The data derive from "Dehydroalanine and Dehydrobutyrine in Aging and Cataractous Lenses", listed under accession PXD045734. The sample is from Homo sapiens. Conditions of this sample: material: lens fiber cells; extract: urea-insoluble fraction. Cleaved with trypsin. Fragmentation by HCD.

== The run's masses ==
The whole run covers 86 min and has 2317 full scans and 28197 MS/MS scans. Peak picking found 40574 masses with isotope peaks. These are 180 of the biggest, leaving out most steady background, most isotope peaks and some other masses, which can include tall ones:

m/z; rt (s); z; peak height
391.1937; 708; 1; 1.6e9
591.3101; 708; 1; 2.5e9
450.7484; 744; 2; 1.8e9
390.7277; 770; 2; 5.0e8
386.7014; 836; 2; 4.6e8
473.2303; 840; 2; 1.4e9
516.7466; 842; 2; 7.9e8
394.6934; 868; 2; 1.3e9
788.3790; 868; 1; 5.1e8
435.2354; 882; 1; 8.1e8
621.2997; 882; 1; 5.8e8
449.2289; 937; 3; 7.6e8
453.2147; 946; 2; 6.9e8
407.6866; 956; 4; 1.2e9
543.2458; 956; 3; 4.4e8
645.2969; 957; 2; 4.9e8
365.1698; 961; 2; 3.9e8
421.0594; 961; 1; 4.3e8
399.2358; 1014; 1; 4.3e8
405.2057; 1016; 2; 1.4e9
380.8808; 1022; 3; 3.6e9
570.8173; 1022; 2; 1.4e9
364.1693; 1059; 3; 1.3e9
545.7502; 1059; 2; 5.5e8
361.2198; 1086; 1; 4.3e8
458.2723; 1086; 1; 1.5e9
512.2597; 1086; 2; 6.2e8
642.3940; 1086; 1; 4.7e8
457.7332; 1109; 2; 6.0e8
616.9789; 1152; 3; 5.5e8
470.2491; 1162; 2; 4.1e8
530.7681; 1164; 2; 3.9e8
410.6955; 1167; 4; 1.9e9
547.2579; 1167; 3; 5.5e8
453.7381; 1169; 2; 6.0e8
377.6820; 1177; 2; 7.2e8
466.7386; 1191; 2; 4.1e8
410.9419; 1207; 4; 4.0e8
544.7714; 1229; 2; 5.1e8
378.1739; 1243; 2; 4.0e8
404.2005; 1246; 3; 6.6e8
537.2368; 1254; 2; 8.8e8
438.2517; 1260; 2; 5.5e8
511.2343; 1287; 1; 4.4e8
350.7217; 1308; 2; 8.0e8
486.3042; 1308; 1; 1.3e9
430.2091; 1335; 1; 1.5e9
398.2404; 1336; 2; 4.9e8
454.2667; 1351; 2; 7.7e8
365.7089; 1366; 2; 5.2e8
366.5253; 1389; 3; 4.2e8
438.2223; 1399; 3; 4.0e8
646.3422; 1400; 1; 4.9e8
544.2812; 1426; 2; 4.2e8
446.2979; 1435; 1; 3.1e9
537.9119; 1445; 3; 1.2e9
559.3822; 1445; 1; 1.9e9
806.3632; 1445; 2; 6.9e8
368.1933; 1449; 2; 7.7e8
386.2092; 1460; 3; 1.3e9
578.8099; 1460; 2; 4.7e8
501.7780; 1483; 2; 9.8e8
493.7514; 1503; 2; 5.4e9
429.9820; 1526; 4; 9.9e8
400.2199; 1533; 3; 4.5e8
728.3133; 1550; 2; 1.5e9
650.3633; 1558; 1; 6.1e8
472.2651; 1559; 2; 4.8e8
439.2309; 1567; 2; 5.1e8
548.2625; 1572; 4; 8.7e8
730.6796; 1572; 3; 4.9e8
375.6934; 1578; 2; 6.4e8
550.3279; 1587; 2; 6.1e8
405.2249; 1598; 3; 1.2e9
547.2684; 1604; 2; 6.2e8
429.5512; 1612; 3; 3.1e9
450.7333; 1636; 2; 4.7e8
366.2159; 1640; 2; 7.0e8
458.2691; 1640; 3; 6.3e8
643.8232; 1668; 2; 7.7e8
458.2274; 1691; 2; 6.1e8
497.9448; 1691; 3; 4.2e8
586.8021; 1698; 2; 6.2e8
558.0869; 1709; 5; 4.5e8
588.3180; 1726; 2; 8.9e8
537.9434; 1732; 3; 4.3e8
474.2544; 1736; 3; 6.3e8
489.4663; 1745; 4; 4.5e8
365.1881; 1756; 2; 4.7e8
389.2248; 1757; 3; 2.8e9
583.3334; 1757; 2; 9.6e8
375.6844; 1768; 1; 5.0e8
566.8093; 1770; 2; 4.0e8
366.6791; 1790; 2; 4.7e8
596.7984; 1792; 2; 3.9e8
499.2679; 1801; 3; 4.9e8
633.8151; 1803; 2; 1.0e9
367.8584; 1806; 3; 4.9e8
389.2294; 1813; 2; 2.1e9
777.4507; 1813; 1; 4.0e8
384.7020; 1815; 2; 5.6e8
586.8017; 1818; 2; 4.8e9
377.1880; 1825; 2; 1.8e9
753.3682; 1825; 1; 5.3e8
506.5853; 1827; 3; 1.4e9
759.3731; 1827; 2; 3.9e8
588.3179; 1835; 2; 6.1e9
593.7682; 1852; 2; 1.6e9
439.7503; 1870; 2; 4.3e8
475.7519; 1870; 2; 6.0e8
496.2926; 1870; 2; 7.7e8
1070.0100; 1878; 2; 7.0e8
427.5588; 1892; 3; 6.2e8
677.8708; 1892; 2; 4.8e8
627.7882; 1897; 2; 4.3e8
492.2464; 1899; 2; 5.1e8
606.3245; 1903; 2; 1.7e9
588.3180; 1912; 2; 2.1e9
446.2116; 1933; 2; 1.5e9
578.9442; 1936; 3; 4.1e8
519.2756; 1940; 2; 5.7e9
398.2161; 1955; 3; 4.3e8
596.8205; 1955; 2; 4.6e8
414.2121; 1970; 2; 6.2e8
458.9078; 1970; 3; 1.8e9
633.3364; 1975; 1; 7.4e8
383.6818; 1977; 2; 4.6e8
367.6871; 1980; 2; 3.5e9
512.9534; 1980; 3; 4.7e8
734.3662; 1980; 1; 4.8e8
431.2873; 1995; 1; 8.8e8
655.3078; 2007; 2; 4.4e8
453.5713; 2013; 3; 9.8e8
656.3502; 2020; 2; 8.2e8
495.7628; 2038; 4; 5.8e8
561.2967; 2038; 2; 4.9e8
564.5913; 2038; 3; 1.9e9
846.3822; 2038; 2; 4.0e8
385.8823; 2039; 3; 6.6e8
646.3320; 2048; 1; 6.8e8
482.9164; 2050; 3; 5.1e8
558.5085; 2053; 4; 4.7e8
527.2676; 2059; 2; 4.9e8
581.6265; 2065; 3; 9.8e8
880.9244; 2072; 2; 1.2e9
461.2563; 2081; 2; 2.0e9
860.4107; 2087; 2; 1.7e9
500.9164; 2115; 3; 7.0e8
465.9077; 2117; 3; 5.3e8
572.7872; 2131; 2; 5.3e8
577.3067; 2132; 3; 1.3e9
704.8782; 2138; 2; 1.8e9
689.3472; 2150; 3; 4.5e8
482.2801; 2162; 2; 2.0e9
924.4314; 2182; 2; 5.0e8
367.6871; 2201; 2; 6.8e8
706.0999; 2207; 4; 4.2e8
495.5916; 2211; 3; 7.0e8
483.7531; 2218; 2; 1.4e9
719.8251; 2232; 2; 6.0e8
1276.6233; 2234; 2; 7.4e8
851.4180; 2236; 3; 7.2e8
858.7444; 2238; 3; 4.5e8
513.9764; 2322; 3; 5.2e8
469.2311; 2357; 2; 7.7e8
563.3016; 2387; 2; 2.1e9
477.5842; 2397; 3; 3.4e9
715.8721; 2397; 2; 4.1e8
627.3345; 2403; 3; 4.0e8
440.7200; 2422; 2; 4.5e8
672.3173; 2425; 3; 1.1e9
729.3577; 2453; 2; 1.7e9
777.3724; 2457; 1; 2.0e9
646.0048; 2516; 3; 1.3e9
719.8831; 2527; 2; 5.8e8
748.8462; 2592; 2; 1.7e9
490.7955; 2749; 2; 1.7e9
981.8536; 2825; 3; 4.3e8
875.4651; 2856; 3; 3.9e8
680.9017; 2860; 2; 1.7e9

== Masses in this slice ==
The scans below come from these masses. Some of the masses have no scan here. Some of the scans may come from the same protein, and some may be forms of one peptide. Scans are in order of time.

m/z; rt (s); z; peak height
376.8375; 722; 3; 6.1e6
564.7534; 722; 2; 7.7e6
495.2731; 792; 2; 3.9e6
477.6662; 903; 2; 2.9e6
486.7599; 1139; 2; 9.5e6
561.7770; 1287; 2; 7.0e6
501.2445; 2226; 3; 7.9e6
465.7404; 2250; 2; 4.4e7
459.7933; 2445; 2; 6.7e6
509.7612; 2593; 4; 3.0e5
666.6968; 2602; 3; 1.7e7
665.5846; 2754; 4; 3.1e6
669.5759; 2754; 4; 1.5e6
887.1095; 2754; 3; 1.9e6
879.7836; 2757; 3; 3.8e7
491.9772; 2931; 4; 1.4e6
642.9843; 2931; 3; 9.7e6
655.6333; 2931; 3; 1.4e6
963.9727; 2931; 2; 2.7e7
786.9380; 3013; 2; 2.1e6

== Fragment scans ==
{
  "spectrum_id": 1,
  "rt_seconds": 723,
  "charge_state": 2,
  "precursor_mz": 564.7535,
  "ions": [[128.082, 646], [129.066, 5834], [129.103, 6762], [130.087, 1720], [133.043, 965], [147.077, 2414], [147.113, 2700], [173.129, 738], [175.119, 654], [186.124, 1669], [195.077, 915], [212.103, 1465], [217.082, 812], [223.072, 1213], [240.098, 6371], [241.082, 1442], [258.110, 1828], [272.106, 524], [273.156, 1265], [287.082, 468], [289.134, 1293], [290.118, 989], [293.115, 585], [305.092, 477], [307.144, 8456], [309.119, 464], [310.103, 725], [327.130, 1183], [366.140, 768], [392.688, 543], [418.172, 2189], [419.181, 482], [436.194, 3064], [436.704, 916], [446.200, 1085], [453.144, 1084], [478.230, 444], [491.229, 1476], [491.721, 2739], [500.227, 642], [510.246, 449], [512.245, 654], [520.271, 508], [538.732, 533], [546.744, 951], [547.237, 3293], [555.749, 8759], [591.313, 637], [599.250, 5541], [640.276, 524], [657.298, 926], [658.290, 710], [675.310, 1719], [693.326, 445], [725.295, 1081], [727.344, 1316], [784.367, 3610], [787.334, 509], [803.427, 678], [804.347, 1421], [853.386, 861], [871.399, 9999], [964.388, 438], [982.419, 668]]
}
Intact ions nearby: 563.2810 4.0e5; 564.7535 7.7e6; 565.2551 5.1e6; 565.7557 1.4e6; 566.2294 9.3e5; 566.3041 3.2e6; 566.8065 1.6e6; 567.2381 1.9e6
Proposed peptide: EQSGKYEC(cam)K [99%]
Source protein: Limbic system-associated membrane protein (LSAMP, Q13449)
Ions assigned:
y1-H2O: 129.103
y1-NH3: 130.087
immonium C(cam): 133.043
y1: 147.113
internal-GK: 186.124
b2-H2O: 240.098
b2-NH3: 241.082
b2: 258.110
internal-SGK: 273.156
y2-H2O: 289.134
y2-NH3: 290.118
internal-YE: 293.115
y2: 307.144
b3-H2O: 327.130
y6++: 392.688
y3-H2O: 418.172
internal-YEC(cam): 453.144
internal-GKYE: 478.230
y8-H2O++: 491.229
y8-NH3++: 491.721
b5-H2O: 512.245
p-H2O++: 555.749
y4: 599.250
b6-H2O: 675.310
b6: 693.326
y5: 727.344
y6: 784.367
b7-H2O: 804.347
y7-H2O: 853.386
y7: 871.399
b8-H2O: 964.388

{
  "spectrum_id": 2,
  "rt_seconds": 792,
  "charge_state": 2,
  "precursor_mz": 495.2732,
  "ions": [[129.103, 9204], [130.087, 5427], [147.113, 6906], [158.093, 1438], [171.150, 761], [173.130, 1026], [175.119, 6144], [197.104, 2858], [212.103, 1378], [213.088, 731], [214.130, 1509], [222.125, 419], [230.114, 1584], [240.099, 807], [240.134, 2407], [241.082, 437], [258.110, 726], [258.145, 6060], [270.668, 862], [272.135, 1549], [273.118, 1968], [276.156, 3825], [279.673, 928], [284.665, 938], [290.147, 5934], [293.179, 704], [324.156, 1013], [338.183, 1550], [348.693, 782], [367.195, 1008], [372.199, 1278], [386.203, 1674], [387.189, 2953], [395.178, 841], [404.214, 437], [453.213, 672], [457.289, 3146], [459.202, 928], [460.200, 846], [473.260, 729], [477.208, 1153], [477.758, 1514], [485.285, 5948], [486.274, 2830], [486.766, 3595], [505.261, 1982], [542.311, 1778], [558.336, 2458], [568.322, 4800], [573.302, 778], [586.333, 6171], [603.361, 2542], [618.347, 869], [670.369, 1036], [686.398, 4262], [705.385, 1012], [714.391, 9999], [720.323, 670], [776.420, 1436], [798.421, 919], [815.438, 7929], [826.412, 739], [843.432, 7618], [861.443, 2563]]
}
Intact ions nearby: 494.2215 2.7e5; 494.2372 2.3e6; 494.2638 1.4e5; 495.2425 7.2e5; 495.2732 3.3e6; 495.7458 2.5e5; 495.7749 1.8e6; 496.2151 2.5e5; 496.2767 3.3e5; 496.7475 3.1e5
Proposed peptide: GRASLTQEK [99%]
Source protein: NADP-dependent malic enzyme (ME1, P48163)
Ions assigned:
y1-H2O: 129.103
y1-NH3: 130.087
y1: 147.113
b2-NH3: 197.104
internal-TQ-H2O: 212.103
b2: 214.130
internal-TQ: 230.114
internal-QE-H2O: 240.099
internal-QE: 258.110
y2-H2O: 258.145
y2: 276.156
b6-H2O++: 284.665
b7-H2O++: 348.693
b4: 372.199
y3-H2O: 386.203
y3-NH3: 387.189
y3: 404.214
a5: 457.289
b5: 485.285
p-H2O++: 486.274
p-NH3++: 486.766
y4: 505.261
a6: 558.336
b6-H2O: 568.322
b6: 586.333
y5: 618.347
a7: 686.398
y6: 705.385
b7: 714.391
y7: 776.420
a8: 815.438
b8-NH3: 826.412
b8: 843.432

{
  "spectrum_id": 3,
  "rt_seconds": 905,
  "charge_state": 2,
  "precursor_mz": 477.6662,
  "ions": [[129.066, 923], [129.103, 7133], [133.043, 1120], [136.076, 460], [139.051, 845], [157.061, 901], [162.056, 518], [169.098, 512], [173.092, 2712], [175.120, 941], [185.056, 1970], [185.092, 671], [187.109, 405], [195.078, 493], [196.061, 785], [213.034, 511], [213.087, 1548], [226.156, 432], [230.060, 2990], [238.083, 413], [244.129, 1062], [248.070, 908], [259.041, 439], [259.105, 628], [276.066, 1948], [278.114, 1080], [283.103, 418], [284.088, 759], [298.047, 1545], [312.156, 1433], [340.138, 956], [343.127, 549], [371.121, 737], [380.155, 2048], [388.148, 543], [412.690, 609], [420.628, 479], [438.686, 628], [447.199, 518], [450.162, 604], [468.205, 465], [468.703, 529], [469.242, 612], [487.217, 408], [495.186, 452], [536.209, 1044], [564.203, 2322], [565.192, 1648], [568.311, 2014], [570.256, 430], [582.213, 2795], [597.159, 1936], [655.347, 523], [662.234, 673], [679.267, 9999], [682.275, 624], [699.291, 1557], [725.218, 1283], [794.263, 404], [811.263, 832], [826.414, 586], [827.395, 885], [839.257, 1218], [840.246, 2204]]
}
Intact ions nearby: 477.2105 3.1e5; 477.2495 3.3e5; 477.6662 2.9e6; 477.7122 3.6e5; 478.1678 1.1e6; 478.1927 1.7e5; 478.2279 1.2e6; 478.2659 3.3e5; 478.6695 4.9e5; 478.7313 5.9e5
Proposed peptide: C(cam)DPSDQNP and a sodium ion in place of a proton (+21.982 Da), position not fixed by the fragments [90%]
Source protein: Sorbitol dehydrogenase (SORD, Q00796)
Ions assigned:
a1: 133.043
y2-NH3: 213.087
a2: 248.070
b2: 276.066
internal-PSD(na)Q: 450.162
y4: 495.186
y5-H2O: 564.203
y5-NH3: 565.192
y5: 582.213
b5: 597.159
y6-NH3: 662.234
y6: 679.267
b6: 725.218
a7: 811.263
b7: 839.257

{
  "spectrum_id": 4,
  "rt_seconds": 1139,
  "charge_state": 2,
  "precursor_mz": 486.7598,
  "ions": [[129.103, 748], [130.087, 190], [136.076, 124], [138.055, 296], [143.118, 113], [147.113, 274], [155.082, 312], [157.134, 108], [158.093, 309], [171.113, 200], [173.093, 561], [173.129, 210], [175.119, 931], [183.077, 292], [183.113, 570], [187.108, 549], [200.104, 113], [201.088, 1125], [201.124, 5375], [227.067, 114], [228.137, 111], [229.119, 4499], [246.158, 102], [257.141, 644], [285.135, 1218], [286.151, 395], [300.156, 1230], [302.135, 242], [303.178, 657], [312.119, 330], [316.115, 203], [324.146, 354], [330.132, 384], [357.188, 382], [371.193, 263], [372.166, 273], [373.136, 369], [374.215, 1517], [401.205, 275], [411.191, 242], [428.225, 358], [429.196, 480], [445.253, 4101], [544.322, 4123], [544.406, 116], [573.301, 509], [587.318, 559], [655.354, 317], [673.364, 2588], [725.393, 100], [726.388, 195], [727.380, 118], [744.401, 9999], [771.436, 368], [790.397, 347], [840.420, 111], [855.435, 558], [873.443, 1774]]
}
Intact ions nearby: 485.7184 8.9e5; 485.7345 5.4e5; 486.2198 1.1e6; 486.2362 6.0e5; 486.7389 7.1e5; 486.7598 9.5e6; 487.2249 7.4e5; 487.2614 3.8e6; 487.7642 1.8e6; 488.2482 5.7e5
Proposed peptide: VEAEVAAGAR [99%]
Source protein: Periaxin (PRX, Q9BXM0)
Ions assigned:
internal-VA-CO: 143.118
y1-NH3: 158.093
internal-VA: 171.113
internal-EA-CO: 173.093
y1: 175.119
internal-EA-H2O: 183.077
internal-AAG: 200.104
internal-EA: 201.088
a2: 201.124
b2: 229.119
y2: 246.158
y3-NH3: 286.151
b3: 300.156
y3: 303.178
internal-EAE-H2O: 312.119
internal-EAE: 330.132
y4-NH3: 357.188
internal-AEVA: 371.193
y4: 374.215
a4: 401.205
b4-H2O: 411.191
y5-NH3: 428.225
b4: 429.196
y5: 445.253
y6: 544.322
y7-H2O: 655.354
y7: 673.364
y8-H2O: 726.388
y8-NH3: 727.380
y8: 744.401
y9-H2O: 855.435
y9: 873.443

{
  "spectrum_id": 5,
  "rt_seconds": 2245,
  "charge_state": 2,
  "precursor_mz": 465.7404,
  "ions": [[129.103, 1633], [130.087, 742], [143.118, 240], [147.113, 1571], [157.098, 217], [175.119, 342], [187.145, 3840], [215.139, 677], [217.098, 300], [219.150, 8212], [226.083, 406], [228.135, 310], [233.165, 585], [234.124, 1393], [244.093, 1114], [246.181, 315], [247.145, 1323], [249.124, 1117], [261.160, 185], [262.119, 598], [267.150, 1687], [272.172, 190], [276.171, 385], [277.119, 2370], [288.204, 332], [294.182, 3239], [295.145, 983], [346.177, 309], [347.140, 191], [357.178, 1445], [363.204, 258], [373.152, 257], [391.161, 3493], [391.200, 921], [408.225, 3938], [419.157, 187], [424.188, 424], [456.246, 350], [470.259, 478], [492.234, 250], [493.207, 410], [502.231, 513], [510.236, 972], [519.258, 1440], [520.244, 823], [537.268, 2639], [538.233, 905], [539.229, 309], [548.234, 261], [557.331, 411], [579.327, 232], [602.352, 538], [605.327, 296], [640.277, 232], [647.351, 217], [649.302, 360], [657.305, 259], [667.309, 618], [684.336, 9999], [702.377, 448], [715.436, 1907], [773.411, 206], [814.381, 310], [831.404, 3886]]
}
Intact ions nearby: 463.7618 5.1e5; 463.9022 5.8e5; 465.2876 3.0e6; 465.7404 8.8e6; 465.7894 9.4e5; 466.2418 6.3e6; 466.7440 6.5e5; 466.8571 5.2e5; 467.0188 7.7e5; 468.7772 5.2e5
Proposed peptide: VFFENFK [99%]
Source protein: Periaxin (PRX, Q9BXM0)
Ions assigned:
y1-H2O: 129.103
y1-NH3: 130.087
y1: 147.113
a2: 219.150
internal-EN-H2O: 226.083
internal-NF-CO: 234.124
internal-EN: 244.093
b2: 247.145
internal-FE-CO: 249.124
internal-NF: 262.119
internal-FF-CO: 267.150
y2-H2O: 276.171
internal-FE: 277.119
y2: 294.182
internal-FF: 295.145
internal-FEN-H2O: 373.152
internal-FEN: 391.161
y3-NH3: 391.200
y3: 408.225
internal-FFE: 424.188
y4-H2O: 519.258
y4-NH3: 520.244
y4: 537.268
internal-FFEN: 538.233
y5-NH3: 667.309
y5: 684.336
y6-NH3: 814.381
y6: 831.404

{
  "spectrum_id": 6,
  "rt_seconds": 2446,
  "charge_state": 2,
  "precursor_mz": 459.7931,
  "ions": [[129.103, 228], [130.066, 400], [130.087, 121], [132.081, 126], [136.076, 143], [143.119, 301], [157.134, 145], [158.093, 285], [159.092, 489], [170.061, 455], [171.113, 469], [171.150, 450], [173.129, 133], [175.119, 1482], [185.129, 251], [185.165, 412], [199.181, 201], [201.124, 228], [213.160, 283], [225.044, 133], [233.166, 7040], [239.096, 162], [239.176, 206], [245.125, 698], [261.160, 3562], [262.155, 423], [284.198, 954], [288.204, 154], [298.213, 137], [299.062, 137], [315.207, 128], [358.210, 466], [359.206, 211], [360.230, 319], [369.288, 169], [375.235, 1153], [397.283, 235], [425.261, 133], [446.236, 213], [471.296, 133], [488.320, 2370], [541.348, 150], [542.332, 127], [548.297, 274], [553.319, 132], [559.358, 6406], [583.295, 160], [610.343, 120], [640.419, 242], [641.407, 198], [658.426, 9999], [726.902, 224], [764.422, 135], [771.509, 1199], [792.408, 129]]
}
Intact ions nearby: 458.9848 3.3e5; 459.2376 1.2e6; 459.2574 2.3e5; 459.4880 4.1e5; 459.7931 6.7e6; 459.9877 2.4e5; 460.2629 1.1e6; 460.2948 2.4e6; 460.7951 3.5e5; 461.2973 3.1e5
Proposed peptide: FLVALISR [99%]
Source protein: Phosphatidylinositide phosphatase SAC2 (INPP5F, Q9Y2H2)
Ions assigned:
internal-VA-CO: 143.119
internal-AL-CO: 157.134
y1-NH3: 158.093
internal-VA: 171.113
internal-IS-CO: 173.129
y1: 175.119
internal-AL: 185.129
internal-LV-CO: 185.165
internal-IS: 201.124
internal-LV: 213.160
a2: 233.166
y2-NH3: 245.125
b2: 261.160
internal-LVA: 284.198
internal-ALI: 298.213
y3-NH3: 358.210
b3: 360.230
y3: 375.235
internal-LVAL: 397.283
y4-NH3: 471.296
y4: 488.320
y5-H2O: 541.348
y5-NH3: 542.332
y5: 559.358
y6-H2O: 640.419
y6: 658.426
y7: 771.509

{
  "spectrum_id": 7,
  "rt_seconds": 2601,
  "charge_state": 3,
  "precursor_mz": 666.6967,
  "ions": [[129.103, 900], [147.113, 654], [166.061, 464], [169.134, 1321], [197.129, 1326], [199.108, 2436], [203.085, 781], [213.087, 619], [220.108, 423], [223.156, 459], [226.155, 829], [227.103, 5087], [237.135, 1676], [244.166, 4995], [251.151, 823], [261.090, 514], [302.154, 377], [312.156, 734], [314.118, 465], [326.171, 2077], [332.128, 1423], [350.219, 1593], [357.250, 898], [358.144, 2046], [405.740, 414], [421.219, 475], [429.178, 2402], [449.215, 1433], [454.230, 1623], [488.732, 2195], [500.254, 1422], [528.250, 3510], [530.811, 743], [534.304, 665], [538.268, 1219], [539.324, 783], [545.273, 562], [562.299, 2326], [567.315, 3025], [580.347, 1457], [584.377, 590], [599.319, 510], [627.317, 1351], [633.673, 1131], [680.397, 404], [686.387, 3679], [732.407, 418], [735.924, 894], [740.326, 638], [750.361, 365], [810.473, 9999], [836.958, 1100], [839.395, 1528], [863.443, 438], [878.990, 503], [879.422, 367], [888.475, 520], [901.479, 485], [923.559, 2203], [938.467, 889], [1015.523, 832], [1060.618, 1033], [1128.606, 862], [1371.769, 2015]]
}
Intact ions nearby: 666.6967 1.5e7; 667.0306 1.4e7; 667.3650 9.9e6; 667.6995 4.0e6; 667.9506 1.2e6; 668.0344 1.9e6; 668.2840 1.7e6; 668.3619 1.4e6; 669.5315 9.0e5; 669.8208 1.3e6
Proposed peptide: VPEMAVPDVHLPEVQLPK [98%]
Source protein: Periaxin (PRX, Q9BXM0)
Ions assigned:
y1-H2O: 129.103
y1: 147.113
a2: 169.134
b2: 197.129
internal-PE-CO: 199.108
internal-MA: 203.085
internal-PD: 213.087
internal-HL-CO: 223.156
y2-H2O: 226.155
internal-PE: 227.103
internal-VH: 237.135
y2: 244.166
internal-HL: 251.151
internal-EM: 261.090
internal-MAV: 302.154
internal-VPD: 312.156
internal-EMA-H2O: 314.118
b3: 326.171
internal-EMA: 332.128
internal-VHL: 350.219
y3: 357.250
internal-PEM: 358.144
y7++: 405.740
internal-PEMA: 429.178
internal-PDVH: 449.215
internal-PEVQ: 454.230
a5: 500.254
b5: 528.250
y9++: 530.811
b10++: 538.268
internal-PDVHL: 562.299
internal-PEVQL: 567.315
y10++: 580.347
y5: 584.377
b6: 627.317
y17+++: 633.673
y12++: 686.387
y13++: 735.924
y7: 810.473
y15++: 836.958
b8: 839.395
y16++: 901.479
y8: 923.559
b9: 938.467
y9: 1060.618
y12: 1371.769

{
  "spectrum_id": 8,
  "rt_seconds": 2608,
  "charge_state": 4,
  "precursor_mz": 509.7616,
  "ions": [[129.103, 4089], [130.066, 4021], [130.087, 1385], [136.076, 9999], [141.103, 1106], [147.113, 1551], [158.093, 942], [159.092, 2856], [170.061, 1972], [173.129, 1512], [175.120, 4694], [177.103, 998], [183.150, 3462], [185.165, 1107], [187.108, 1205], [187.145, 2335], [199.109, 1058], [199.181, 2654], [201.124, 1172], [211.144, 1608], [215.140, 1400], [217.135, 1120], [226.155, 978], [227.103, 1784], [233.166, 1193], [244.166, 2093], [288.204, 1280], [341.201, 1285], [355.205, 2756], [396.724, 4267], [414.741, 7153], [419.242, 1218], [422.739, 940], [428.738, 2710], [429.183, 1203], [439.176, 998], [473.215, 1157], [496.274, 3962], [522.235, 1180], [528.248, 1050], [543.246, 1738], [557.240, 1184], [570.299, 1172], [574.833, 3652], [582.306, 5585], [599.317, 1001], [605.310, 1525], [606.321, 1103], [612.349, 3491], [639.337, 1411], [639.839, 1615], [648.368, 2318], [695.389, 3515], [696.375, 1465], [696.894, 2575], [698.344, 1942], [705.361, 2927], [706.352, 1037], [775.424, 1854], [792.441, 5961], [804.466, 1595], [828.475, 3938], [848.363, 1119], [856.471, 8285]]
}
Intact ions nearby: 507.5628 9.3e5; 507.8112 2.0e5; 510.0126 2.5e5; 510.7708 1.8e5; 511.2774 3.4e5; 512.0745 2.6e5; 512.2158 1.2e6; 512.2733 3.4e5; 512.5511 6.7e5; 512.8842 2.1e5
Proposed peptide: VPEMAVPDVHLPEVQLPK with a calcium ion in place of two protons (+37.947 Da); the site is not settled [40%]
Source protein: Periaxin (PRX, Q9BXM0), if the peptide is right
Ions assigned:
y1-H2O: 129.103
y1-NH3: 130.087
y1: 147.113
y2-H2O: 226.155
y2: 244.166
b5: 528.248
b10++: 557.240
y12++: 705.361

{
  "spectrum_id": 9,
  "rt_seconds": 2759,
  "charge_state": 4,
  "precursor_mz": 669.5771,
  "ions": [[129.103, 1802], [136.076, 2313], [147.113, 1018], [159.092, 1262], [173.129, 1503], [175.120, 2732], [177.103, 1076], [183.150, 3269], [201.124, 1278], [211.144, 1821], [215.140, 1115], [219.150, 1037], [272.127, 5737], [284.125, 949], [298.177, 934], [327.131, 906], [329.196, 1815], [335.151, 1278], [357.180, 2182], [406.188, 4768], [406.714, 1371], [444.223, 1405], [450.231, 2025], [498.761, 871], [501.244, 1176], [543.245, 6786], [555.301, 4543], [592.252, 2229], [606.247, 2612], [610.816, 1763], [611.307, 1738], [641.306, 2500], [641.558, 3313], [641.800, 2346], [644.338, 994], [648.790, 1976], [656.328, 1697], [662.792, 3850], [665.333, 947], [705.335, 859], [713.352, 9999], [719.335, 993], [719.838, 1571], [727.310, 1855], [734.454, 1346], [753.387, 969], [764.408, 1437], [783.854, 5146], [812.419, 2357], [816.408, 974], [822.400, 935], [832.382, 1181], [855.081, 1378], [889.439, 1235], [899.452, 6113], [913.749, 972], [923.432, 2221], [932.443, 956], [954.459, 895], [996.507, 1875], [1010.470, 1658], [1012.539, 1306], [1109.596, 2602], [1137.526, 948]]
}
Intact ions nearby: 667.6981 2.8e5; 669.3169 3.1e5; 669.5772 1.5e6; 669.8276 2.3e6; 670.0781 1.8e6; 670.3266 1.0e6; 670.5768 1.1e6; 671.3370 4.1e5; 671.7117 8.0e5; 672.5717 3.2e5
Proposed peptide: LPDNVTFEEGALIEPLSVGIHAC(cam)R + a calcium ion in place of two protons (+37.947 Da) (site open) [40%]
Source protein: Sorbitol dehydrogenase (SORD, Q00796), if the peptide is right
Ions assigned:
internal-VT-CO: 173.129
y1: 175.120
a2: 183.150
internal-VT: 201.124
b2: 211.144
y4++: 272.127
a3: 298.177
internal-PDN: 327.131
y2: 335.151
y6++: 357.180
y3: 406.188
y7++: 406.714
y8++: 450.231
y4: 543.245
y10++: 555.301
y11-H2O++: 610.816
y11-NH3++: 611.307
y23++++: 641.306
y23++++ 13C: 641.558
y5: 656.328
y6: 713.352
y7: 812.419
y8: 899.452
y9: 1012.539
y10: 1109.596

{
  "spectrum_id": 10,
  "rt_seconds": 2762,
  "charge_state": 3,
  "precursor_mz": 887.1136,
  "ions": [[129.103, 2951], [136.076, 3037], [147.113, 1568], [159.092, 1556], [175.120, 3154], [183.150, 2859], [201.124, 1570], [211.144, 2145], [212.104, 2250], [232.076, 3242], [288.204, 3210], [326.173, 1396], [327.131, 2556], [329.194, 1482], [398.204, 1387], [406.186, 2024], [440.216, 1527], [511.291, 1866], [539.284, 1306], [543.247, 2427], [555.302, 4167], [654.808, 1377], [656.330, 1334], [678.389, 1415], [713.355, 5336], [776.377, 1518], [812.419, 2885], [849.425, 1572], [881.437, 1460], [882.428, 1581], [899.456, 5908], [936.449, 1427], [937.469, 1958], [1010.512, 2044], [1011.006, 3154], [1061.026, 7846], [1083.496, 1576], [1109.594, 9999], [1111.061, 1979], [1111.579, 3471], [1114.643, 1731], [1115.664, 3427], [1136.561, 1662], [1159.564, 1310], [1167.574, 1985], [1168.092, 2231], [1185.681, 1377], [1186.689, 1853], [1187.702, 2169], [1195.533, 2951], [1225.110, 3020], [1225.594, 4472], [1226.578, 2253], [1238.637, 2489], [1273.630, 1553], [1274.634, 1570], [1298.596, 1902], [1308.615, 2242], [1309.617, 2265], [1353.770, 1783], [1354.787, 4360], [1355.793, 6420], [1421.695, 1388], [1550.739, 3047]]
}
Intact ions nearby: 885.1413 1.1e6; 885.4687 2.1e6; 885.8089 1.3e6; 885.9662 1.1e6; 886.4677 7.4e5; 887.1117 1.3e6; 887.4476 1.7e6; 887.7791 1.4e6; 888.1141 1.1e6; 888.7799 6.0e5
Proposed peptide: LPDNVTFEEGALIEPLSVGIHAC(cam)R with a sodium ion in place of a proton (+21.982 Da); the site is not settled [90%]
Source protein: Sorbitol dehydrogenase (SORD, Q00796)
Ions assigned:
y1: 175.120
a2: 183.150
internal-VT: 201.124
b2: 211.144
internal-AC(cam): 232.076
b3: 326.173
internal-PDN: 327.131
y7-NH3++: 398.204
y3: 406.186
b4: 440.216
a5: 511.291
b5: 539.284
y4: 543.247
y10++: 555.302
y5: 656.330
y6: 713.355
y7: 812.419
y23+++: 849.425
p-NH3+++: 881.437
y8-NH3: 882.428
y8: 899.456
y18++: 1010.512
y18++ 13C: 1011.006
y19++: 1061.026
y10: 1109.594
y21++: 1167.574
b11: 1195.533
y22++: 1225.110
y11: 1238.637
y23++: 1273.630
b12: 1308.615
b12 13C: 1309.617
b13: 1421.695
b14: 1550.739

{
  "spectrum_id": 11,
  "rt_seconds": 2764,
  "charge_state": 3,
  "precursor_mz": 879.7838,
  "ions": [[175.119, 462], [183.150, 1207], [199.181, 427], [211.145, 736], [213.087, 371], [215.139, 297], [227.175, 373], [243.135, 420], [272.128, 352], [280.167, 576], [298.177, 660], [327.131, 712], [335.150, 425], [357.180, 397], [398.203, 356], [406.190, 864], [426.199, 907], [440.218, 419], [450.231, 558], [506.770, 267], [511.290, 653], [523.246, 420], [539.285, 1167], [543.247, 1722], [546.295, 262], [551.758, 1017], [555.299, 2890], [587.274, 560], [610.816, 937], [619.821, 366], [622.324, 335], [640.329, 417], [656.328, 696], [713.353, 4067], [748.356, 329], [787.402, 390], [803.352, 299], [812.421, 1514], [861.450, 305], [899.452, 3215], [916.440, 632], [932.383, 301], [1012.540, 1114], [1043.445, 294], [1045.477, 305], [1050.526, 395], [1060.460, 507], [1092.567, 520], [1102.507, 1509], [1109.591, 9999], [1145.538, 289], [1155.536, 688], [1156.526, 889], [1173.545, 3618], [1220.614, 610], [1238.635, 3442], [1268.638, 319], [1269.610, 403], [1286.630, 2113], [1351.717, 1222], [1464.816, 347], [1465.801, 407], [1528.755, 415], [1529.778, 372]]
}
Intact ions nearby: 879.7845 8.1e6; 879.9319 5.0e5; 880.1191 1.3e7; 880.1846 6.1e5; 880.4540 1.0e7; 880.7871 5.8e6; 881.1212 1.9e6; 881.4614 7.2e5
Compared with scan 10, the neutral mass is about 21.99 Da lighter. Recurring here: scan 10's y4, y5, y6, y7, y8, y10, y10++ and y11. Shifted by that mass: scan 10's b11 to 1173.545, b12 to 1286.630, b14 to 1528.755.
Proposed peptide: LPDNVTFEEGALIEPLSVGIHAC(cam)R [65%]; or PLDNVTFEEGALIEPLSVGIHAC(cam)R [30%]
Two adjacent residues could be the other way round.
Source protein: Sorbitol dehydrogenase (SORD, Q00796), if the peptide is right
Ions assigned (best match):
y1: 175.119
a2: 183.150
internal-LI-CO: 199.181
b2: 211.145
internal-PD: 213.087
internal-IE-CO: 215.139
internal-LI: 227.175
internal-IE: 243.135
y4++: 272.128
a3: 298.177
internal-PDN: 327.131
y2: 335.150
y6++: 357.180
y7-NH3++: 398.203
y3: 406.190
internal-PDNV: 426.199
b4: 440.218
y8++: 450.231
y9++: 506.770
a5: 511.290
b5: 539.285
y4: 543.247
y10-H2O++: 546.295
y10++: 555.299
y11-H2O++: 610.816
y11++: 619.821
b6-H2O: 622.324
b6: 640.329
y5: 656.328
y6: 713.353
b7: 787.402
y7: 812.421
y16++: 861.450
y8: 899.452
b8: 916.440
y9: 1012.540
b9: 1045.477
y10-NH3: 1092.567
b10: 1102.507
y10: 1109.591
b11-H2O: 1155.536
b11-NH3: 1156.526
b11: 1173.545
y11-H2O: 1220.614
y11: 1238.635
b12-NH3: 1269.610
b12: 1286.630
y12: 1351.717
y13: 1464.816
b14: 1528.755

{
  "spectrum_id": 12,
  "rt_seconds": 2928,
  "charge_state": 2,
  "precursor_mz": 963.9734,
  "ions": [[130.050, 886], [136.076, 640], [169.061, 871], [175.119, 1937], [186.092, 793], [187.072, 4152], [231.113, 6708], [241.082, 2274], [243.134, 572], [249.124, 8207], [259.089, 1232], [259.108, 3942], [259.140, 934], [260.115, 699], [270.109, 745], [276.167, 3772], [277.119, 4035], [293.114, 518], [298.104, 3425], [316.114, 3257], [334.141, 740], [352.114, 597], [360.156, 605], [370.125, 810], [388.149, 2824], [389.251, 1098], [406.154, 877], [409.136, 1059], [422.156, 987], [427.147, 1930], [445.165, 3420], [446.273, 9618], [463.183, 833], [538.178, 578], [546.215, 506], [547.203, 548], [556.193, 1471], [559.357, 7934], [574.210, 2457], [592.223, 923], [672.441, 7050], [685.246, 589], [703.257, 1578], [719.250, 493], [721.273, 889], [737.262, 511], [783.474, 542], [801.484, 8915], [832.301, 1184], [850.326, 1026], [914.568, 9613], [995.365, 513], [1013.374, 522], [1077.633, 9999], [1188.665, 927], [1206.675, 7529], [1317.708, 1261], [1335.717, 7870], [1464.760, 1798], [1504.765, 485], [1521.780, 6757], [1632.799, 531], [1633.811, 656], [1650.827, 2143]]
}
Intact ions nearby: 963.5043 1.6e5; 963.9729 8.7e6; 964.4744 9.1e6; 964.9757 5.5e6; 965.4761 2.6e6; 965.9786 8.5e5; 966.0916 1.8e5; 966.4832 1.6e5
Proposed peptide: EFEGEEEYLEILGITR [99%]
Source protein: Limbic system-associated membrane protein (LSAMP, Q13449)
Ions assigned:
immonium Y: 136.076
internal-EG-H2O: 169.061
y1: 175.119
internal-EG: 187.072
internal-LE: 243.134
a2: 249.124
b2-H2O: 259.108
y2-NH3: 259.140
y2: 276.167
b2: 277.119
internal-EY: 293.114
internal-EGE-H2O: 298.104
internal-EGE: 316.114
internal-FEG: 334.141
b3-H2O: 388.149
y3: 389.251
internal-EEY: 422.156
y4: 446.273
b4: 463.183
y5: 559.357
b5-H2O: 574.210
b5: 592.223
y6: 672.441
b6-H2O: 703.257
b6: 721.273
y7-H2O: 783.474
y7: 801.484
b7-H2O: 832.301
y8: 914.568
b8-H2O: 995.365
b8: 1013.374
y9: 1077.633
y10-H2O: 1188.665
y10: 1206.675
y11-H2O: 1317.708
y11: 1335.717
y12: 1464.760
y13-NH3: 1504.765
y13: 1521.780
y14-NH3: 1633.811
y14: 1650.827

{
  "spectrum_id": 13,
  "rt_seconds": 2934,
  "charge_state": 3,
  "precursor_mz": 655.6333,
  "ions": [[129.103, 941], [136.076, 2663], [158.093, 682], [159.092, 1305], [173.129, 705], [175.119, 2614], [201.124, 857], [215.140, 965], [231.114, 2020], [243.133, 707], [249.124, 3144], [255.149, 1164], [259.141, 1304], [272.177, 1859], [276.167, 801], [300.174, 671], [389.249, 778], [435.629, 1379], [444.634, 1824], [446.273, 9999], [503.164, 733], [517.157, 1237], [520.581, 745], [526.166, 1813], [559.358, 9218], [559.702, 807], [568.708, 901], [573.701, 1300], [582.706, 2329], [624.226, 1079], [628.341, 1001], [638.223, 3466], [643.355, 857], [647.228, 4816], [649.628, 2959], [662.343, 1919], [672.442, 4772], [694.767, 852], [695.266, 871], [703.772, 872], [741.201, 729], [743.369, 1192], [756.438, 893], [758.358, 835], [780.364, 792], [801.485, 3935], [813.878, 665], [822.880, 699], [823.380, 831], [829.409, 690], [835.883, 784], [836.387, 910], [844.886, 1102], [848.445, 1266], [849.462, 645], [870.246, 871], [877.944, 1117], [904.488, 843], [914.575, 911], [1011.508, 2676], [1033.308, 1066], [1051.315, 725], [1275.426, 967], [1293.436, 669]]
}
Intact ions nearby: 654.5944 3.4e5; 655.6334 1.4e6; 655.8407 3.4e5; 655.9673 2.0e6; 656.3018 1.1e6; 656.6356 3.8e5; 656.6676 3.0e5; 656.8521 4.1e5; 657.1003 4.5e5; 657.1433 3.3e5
Compared with scan 12, the neutral mass is about 37.95 Da heavier. Shared peaks include that scan's y1, y2, y3, y4, y5, y6, y7 and y8. Shifted by that mass: that scan's b8 to 1051.315.
Proposed peptide: EFEGEEEYLEILGITR, carrying a calcium ion in place of two protons (+37.947 Da) at an undetermined site [90%]
Source protein: Limbic system-associated membrane protein (LSAMP, Q13449)
Ions assigned:
immonium Y: 136.076
y1-NH3: 158.093
y1: 175.119
internal-IT: 215.140
internal-LE: 243.133
a2: 249.124
y2-NH3: 259.141
y2: 276.167
y3: 389.249
y4: 446.273
y5: 559.358
p-H2O+++: 649.628
y6: 672.442
b6-H2O: 741.201
y7: 801.485
y14-H2O++: 835.883
y14-H2O++ 13C: 836.387
y14++: 844.886
b7-H2O: 870.246
y8: 914.575
b8-H2O: 1033.308
b8: 1051.315

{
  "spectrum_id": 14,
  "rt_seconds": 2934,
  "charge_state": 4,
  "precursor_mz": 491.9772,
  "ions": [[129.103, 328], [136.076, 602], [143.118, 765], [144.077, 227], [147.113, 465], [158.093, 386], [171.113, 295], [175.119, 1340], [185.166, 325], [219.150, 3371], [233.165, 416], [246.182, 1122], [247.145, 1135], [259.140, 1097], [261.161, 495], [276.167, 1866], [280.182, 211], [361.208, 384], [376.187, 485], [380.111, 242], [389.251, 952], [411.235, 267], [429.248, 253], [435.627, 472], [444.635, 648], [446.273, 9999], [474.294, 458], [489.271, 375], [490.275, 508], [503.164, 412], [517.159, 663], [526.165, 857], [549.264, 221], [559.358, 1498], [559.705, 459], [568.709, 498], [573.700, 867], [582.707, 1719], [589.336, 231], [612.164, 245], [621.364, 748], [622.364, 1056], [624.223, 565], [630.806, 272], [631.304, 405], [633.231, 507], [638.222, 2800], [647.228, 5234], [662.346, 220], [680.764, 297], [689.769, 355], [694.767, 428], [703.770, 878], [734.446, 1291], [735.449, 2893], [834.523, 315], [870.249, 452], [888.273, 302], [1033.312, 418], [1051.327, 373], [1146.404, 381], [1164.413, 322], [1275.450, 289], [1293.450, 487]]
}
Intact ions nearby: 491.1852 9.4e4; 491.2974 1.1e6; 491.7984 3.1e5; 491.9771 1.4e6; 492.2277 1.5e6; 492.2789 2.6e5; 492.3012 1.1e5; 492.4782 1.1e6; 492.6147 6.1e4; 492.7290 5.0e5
The same neutral mass as scan 13, at another charge and at about the same time. A modification may sit on another residue here, which would move the fragments between the two sites. Recurring here: that scan's b8, y1, y2, y3, y4 and y5.
Proposed peptide: EFEGEEEYLEILGITR with a calcium ion in place of two protons (+37.947 Da); the site is not settled [90%]
Source protein: Limbic system-associated membrane protein (LSAMP, Q13449)
Ions assigned:
immonium Y: 136.076
y1-NH3: 158.093
y1: 175.119
y2-NH3: 259.140
y2: 276.167
y5++: 280.182
y3: 389.251
y4-NH3: 429.248
y4: 446.273
y5: 559.358
b5-H2O: 612.164
b7-H2O: 870.249
b8-H2O: 1033.312
b8: 1051.327
b9-H2O: 1146.404
b9: 1164.413
b10-H2O: 1275.450
b10: 1293.450

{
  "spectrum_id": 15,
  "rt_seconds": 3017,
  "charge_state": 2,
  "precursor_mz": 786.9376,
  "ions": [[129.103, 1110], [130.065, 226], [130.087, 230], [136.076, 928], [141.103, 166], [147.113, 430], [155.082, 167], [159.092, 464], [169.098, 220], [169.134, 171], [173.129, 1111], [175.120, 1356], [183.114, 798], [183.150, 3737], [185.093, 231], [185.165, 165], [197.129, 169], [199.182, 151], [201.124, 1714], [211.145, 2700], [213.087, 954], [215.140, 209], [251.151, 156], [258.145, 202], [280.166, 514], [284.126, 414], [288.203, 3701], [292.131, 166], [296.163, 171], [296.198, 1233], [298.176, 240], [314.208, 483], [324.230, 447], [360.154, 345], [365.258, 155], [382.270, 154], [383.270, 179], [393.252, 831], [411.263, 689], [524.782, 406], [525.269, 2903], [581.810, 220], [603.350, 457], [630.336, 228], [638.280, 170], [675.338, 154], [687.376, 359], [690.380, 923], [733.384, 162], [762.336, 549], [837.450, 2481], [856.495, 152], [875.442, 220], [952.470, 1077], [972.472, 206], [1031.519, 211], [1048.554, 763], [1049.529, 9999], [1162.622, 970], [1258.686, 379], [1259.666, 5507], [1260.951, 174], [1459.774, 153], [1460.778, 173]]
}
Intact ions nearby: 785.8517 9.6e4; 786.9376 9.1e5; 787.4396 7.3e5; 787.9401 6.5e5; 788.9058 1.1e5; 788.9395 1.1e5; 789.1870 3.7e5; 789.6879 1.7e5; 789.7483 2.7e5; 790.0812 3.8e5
Proposed peptide: ISLPLPN(deam)FSSLN(deam)LR [99%]
Source protein: Vimentin (VIM, P08670)
Ions assigned:
a2: 173.129
y1: 175.120
b2-H2O: 183.114
internal-LP-CO: 183.150
internal-PN(deam)-CO: 185.093
b2: 201.124
internal-LP: 211.145
internal-PN(deam): 213.087
internal-SLP-H2O: 280.166
y2: 288.203
b3-H2O: 296.198
internal-SLP: 298.176
b3: 314.208
internal-LPL: 324.230
internal-PN(deam)F: 360.154
b4-H2O: 393.252
b4: 411.263
y9++: 525.269
y10++: 581.810
y5: 603.350
y11++: 630.336
y6: 690.380
y7: 837.450
y8: 952.470
y9-H2O: 1031.519
y9: 1049.529
y10: 1162.622
y11: 1259.666
y13: 1459.774
y13 13C: 1460.778

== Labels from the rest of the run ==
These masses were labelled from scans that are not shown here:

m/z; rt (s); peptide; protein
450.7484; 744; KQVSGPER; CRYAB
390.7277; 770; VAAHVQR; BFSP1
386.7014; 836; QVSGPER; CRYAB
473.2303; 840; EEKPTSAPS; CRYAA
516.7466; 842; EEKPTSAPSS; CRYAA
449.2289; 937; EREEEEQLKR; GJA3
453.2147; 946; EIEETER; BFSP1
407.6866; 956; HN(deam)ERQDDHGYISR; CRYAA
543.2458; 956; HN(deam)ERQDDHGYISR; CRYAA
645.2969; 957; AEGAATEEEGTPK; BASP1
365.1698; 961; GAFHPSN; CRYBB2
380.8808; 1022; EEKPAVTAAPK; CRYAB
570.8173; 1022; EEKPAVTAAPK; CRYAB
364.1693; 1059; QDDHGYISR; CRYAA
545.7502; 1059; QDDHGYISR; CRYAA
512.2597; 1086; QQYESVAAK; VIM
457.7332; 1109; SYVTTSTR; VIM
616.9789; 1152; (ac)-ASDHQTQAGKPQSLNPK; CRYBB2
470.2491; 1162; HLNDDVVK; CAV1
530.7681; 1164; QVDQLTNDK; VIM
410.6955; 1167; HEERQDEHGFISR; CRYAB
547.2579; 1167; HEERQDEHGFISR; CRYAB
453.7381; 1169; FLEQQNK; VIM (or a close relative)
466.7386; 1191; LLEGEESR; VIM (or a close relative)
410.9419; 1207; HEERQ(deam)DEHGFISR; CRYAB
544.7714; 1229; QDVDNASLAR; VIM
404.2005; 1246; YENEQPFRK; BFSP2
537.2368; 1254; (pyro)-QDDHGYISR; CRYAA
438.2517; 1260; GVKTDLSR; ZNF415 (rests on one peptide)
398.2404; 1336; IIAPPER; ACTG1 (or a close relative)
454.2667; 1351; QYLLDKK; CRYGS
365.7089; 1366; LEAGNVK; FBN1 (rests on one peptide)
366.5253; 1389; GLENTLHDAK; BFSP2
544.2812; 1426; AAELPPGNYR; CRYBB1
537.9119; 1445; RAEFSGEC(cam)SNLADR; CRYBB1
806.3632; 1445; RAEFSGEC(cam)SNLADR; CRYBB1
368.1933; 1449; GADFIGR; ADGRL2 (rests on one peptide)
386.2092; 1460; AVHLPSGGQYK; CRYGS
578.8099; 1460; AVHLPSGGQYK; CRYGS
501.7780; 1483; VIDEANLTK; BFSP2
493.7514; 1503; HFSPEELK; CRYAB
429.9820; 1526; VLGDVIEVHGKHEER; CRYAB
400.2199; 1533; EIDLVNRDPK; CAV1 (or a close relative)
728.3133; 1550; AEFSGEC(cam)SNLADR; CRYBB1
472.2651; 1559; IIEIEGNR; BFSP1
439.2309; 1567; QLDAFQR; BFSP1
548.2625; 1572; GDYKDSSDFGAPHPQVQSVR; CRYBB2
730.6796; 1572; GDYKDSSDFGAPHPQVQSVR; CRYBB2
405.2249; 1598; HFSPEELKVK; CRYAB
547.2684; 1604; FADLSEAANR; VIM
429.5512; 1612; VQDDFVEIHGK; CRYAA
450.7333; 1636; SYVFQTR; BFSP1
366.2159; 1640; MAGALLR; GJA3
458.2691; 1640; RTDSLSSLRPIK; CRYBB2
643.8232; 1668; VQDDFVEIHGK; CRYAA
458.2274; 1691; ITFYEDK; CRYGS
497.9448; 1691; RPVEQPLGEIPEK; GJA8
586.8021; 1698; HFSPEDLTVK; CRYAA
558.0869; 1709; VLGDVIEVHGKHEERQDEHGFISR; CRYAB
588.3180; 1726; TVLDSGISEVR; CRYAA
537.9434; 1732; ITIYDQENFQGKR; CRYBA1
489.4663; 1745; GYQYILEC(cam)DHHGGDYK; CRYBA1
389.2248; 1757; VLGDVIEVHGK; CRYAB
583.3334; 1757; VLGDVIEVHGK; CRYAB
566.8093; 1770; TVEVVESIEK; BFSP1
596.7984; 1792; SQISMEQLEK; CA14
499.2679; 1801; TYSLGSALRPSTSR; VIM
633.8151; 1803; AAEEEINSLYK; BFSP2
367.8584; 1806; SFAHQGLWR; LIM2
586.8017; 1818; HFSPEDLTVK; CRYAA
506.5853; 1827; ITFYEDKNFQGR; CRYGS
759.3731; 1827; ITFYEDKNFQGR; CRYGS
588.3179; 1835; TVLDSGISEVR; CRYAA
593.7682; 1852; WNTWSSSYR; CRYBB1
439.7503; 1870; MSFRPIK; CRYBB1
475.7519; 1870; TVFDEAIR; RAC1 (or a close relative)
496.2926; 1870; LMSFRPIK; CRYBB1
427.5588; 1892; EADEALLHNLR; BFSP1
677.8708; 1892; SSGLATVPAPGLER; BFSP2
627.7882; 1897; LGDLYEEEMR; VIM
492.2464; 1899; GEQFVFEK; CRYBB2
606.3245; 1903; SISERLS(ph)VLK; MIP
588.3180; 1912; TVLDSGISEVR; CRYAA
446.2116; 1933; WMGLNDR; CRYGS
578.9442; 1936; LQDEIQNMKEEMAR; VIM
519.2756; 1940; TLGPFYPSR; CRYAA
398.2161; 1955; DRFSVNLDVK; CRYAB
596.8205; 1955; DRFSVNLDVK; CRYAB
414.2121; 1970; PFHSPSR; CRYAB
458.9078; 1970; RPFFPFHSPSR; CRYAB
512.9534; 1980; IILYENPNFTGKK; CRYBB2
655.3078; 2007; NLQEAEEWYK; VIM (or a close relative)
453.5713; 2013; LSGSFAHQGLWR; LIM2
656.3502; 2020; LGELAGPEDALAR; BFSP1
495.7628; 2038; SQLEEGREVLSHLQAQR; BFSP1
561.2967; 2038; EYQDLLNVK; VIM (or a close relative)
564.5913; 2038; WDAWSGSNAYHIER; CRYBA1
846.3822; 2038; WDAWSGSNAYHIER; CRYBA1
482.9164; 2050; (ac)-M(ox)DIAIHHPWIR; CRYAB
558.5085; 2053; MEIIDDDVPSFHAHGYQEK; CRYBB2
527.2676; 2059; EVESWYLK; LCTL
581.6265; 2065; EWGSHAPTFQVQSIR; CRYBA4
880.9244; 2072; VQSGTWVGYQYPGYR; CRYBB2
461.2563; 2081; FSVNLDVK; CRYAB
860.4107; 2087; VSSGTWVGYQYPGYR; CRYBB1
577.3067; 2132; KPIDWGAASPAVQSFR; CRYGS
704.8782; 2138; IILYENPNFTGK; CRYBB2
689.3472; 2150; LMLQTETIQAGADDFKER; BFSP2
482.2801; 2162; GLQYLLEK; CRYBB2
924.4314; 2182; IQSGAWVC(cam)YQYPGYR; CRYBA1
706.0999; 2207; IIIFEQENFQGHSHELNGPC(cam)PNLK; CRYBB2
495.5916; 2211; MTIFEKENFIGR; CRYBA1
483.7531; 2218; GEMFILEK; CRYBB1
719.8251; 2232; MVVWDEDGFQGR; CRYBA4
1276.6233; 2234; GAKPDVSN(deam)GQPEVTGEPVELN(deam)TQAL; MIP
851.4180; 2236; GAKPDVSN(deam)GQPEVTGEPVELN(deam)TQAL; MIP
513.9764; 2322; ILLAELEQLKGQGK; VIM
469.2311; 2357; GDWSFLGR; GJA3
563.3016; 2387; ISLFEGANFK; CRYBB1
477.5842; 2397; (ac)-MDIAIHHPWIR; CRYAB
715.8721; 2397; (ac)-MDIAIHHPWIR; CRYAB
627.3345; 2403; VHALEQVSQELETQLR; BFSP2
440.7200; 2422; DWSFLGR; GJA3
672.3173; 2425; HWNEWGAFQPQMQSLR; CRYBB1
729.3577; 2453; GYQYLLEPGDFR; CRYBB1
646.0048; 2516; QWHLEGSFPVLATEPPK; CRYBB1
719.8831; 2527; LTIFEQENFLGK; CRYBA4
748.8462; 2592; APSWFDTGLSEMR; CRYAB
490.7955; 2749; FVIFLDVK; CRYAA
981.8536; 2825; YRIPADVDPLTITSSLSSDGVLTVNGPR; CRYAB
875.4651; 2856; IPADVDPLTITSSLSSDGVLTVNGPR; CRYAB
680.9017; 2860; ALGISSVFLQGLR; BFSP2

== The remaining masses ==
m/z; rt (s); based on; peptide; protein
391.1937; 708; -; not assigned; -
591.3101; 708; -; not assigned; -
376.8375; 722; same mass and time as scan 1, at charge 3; EQSGKYEC(cam)K; LSAMP
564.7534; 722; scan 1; EQSGKYEC(cam)K; LSAMP
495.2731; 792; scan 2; GRASLTQEK; ME1
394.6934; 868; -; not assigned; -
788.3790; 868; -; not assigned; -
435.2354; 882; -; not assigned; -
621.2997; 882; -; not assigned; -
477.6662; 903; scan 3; C(cam)DPSDQNP, carrying a sodium ion in place of a proton (+21.982 Da) at an undetermined site; SORD
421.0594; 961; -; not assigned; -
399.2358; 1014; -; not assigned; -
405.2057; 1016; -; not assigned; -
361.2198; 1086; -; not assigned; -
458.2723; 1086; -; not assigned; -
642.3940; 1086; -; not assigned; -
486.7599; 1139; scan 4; VEAEVAAGAR; PRX
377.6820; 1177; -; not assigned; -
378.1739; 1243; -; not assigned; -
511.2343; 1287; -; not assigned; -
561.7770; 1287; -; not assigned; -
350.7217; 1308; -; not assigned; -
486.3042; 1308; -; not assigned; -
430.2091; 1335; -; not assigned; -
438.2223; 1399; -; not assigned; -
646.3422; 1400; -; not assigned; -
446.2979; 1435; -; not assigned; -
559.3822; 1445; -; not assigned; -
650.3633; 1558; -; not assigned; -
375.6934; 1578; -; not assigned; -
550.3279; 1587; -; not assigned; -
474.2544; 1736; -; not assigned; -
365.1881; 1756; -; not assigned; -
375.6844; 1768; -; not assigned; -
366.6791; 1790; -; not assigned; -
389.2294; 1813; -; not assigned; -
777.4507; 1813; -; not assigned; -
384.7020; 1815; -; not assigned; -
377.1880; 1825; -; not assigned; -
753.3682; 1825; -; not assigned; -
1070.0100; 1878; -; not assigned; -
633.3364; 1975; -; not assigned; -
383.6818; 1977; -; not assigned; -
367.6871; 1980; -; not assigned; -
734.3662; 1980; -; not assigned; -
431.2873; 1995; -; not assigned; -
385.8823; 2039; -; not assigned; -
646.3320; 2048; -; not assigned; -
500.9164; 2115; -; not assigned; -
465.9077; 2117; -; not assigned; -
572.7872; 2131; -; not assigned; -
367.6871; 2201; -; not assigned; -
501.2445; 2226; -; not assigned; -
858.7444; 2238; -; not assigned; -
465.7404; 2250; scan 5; VFFENFK; PRX
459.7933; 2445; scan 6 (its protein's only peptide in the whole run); FLVALISR; INPP5F (rests on one peptide)
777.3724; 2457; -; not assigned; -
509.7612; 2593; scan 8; VPEMAVPDVHLPEVQLPK with a calcium ion in place of two protons (+37.947 Da); the site is not settled (only a guess); PRX, if the peptide is right
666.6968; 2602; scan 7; VPEMAVPDVHLPEVQLPK; PRX
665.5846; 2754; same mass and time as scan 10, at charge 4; LPDNVTFEEGALIEPLSVGIHAC(cam)R and a sodium ion in place of a proton (+21.982 Da), position not fixed by the fragments; SORD
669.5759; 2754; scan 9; LPDNVTFEEGALIEPLSVGIHAC(cam)R + a calcium ion in place of two protons (+37.947 Da) (site open) (only a guess); SORD, if the peptide is right
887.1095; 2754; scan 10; LPDNVTFEEGALIEPLSVGIHAC(cam)R + a sodium ion in place of a proton (+21.982 Da) (site open); SORD
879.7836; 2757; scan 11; LPDNVTFEEGALIEPLSVGIHAC(cam)R (uncertain); SORD, if the peptide is right
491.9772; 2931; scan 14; EFEGEEEYLEILGITR + a calcium ion in place of two protons (+37.947 Da) (site open); LSAMP
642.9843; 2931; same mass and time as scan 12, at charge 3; EFEGEEEYLEILGITR; LSAMP
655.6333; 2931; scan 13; EFEGEEEYLEILGITR + a calcium ion in place of two protons (+37.947 Da) (site open); LSAMP
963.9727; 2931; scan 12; EFEGEEEYLEILGITR; LSAMP
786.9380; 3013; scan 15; ISLPLPN(deam)FSSLN(deam)LR; VIM

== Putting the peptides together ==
- Scans 1, 12, 13 and 14: 2 peptides of Limbic system-associated membrane protein (LSAMP, Q13449). These scans cover residues 174-198 of its 338 residues.
- Scans 3 and 10: 2 peptides of Sorbitol dehydrogenase (SORD, Q00796). These scans cover residues 143-166 and 350-357 of its 357 residues. Scans 9 and 11 may belong here too.
- Scans 4, 5 and 7: 3 peptides of Periaxin (PRX, Q9BXM0). These scans cover residues 70-76, 219-228 and 608-625 of its 1461 residues. Scan 8 may belong here too.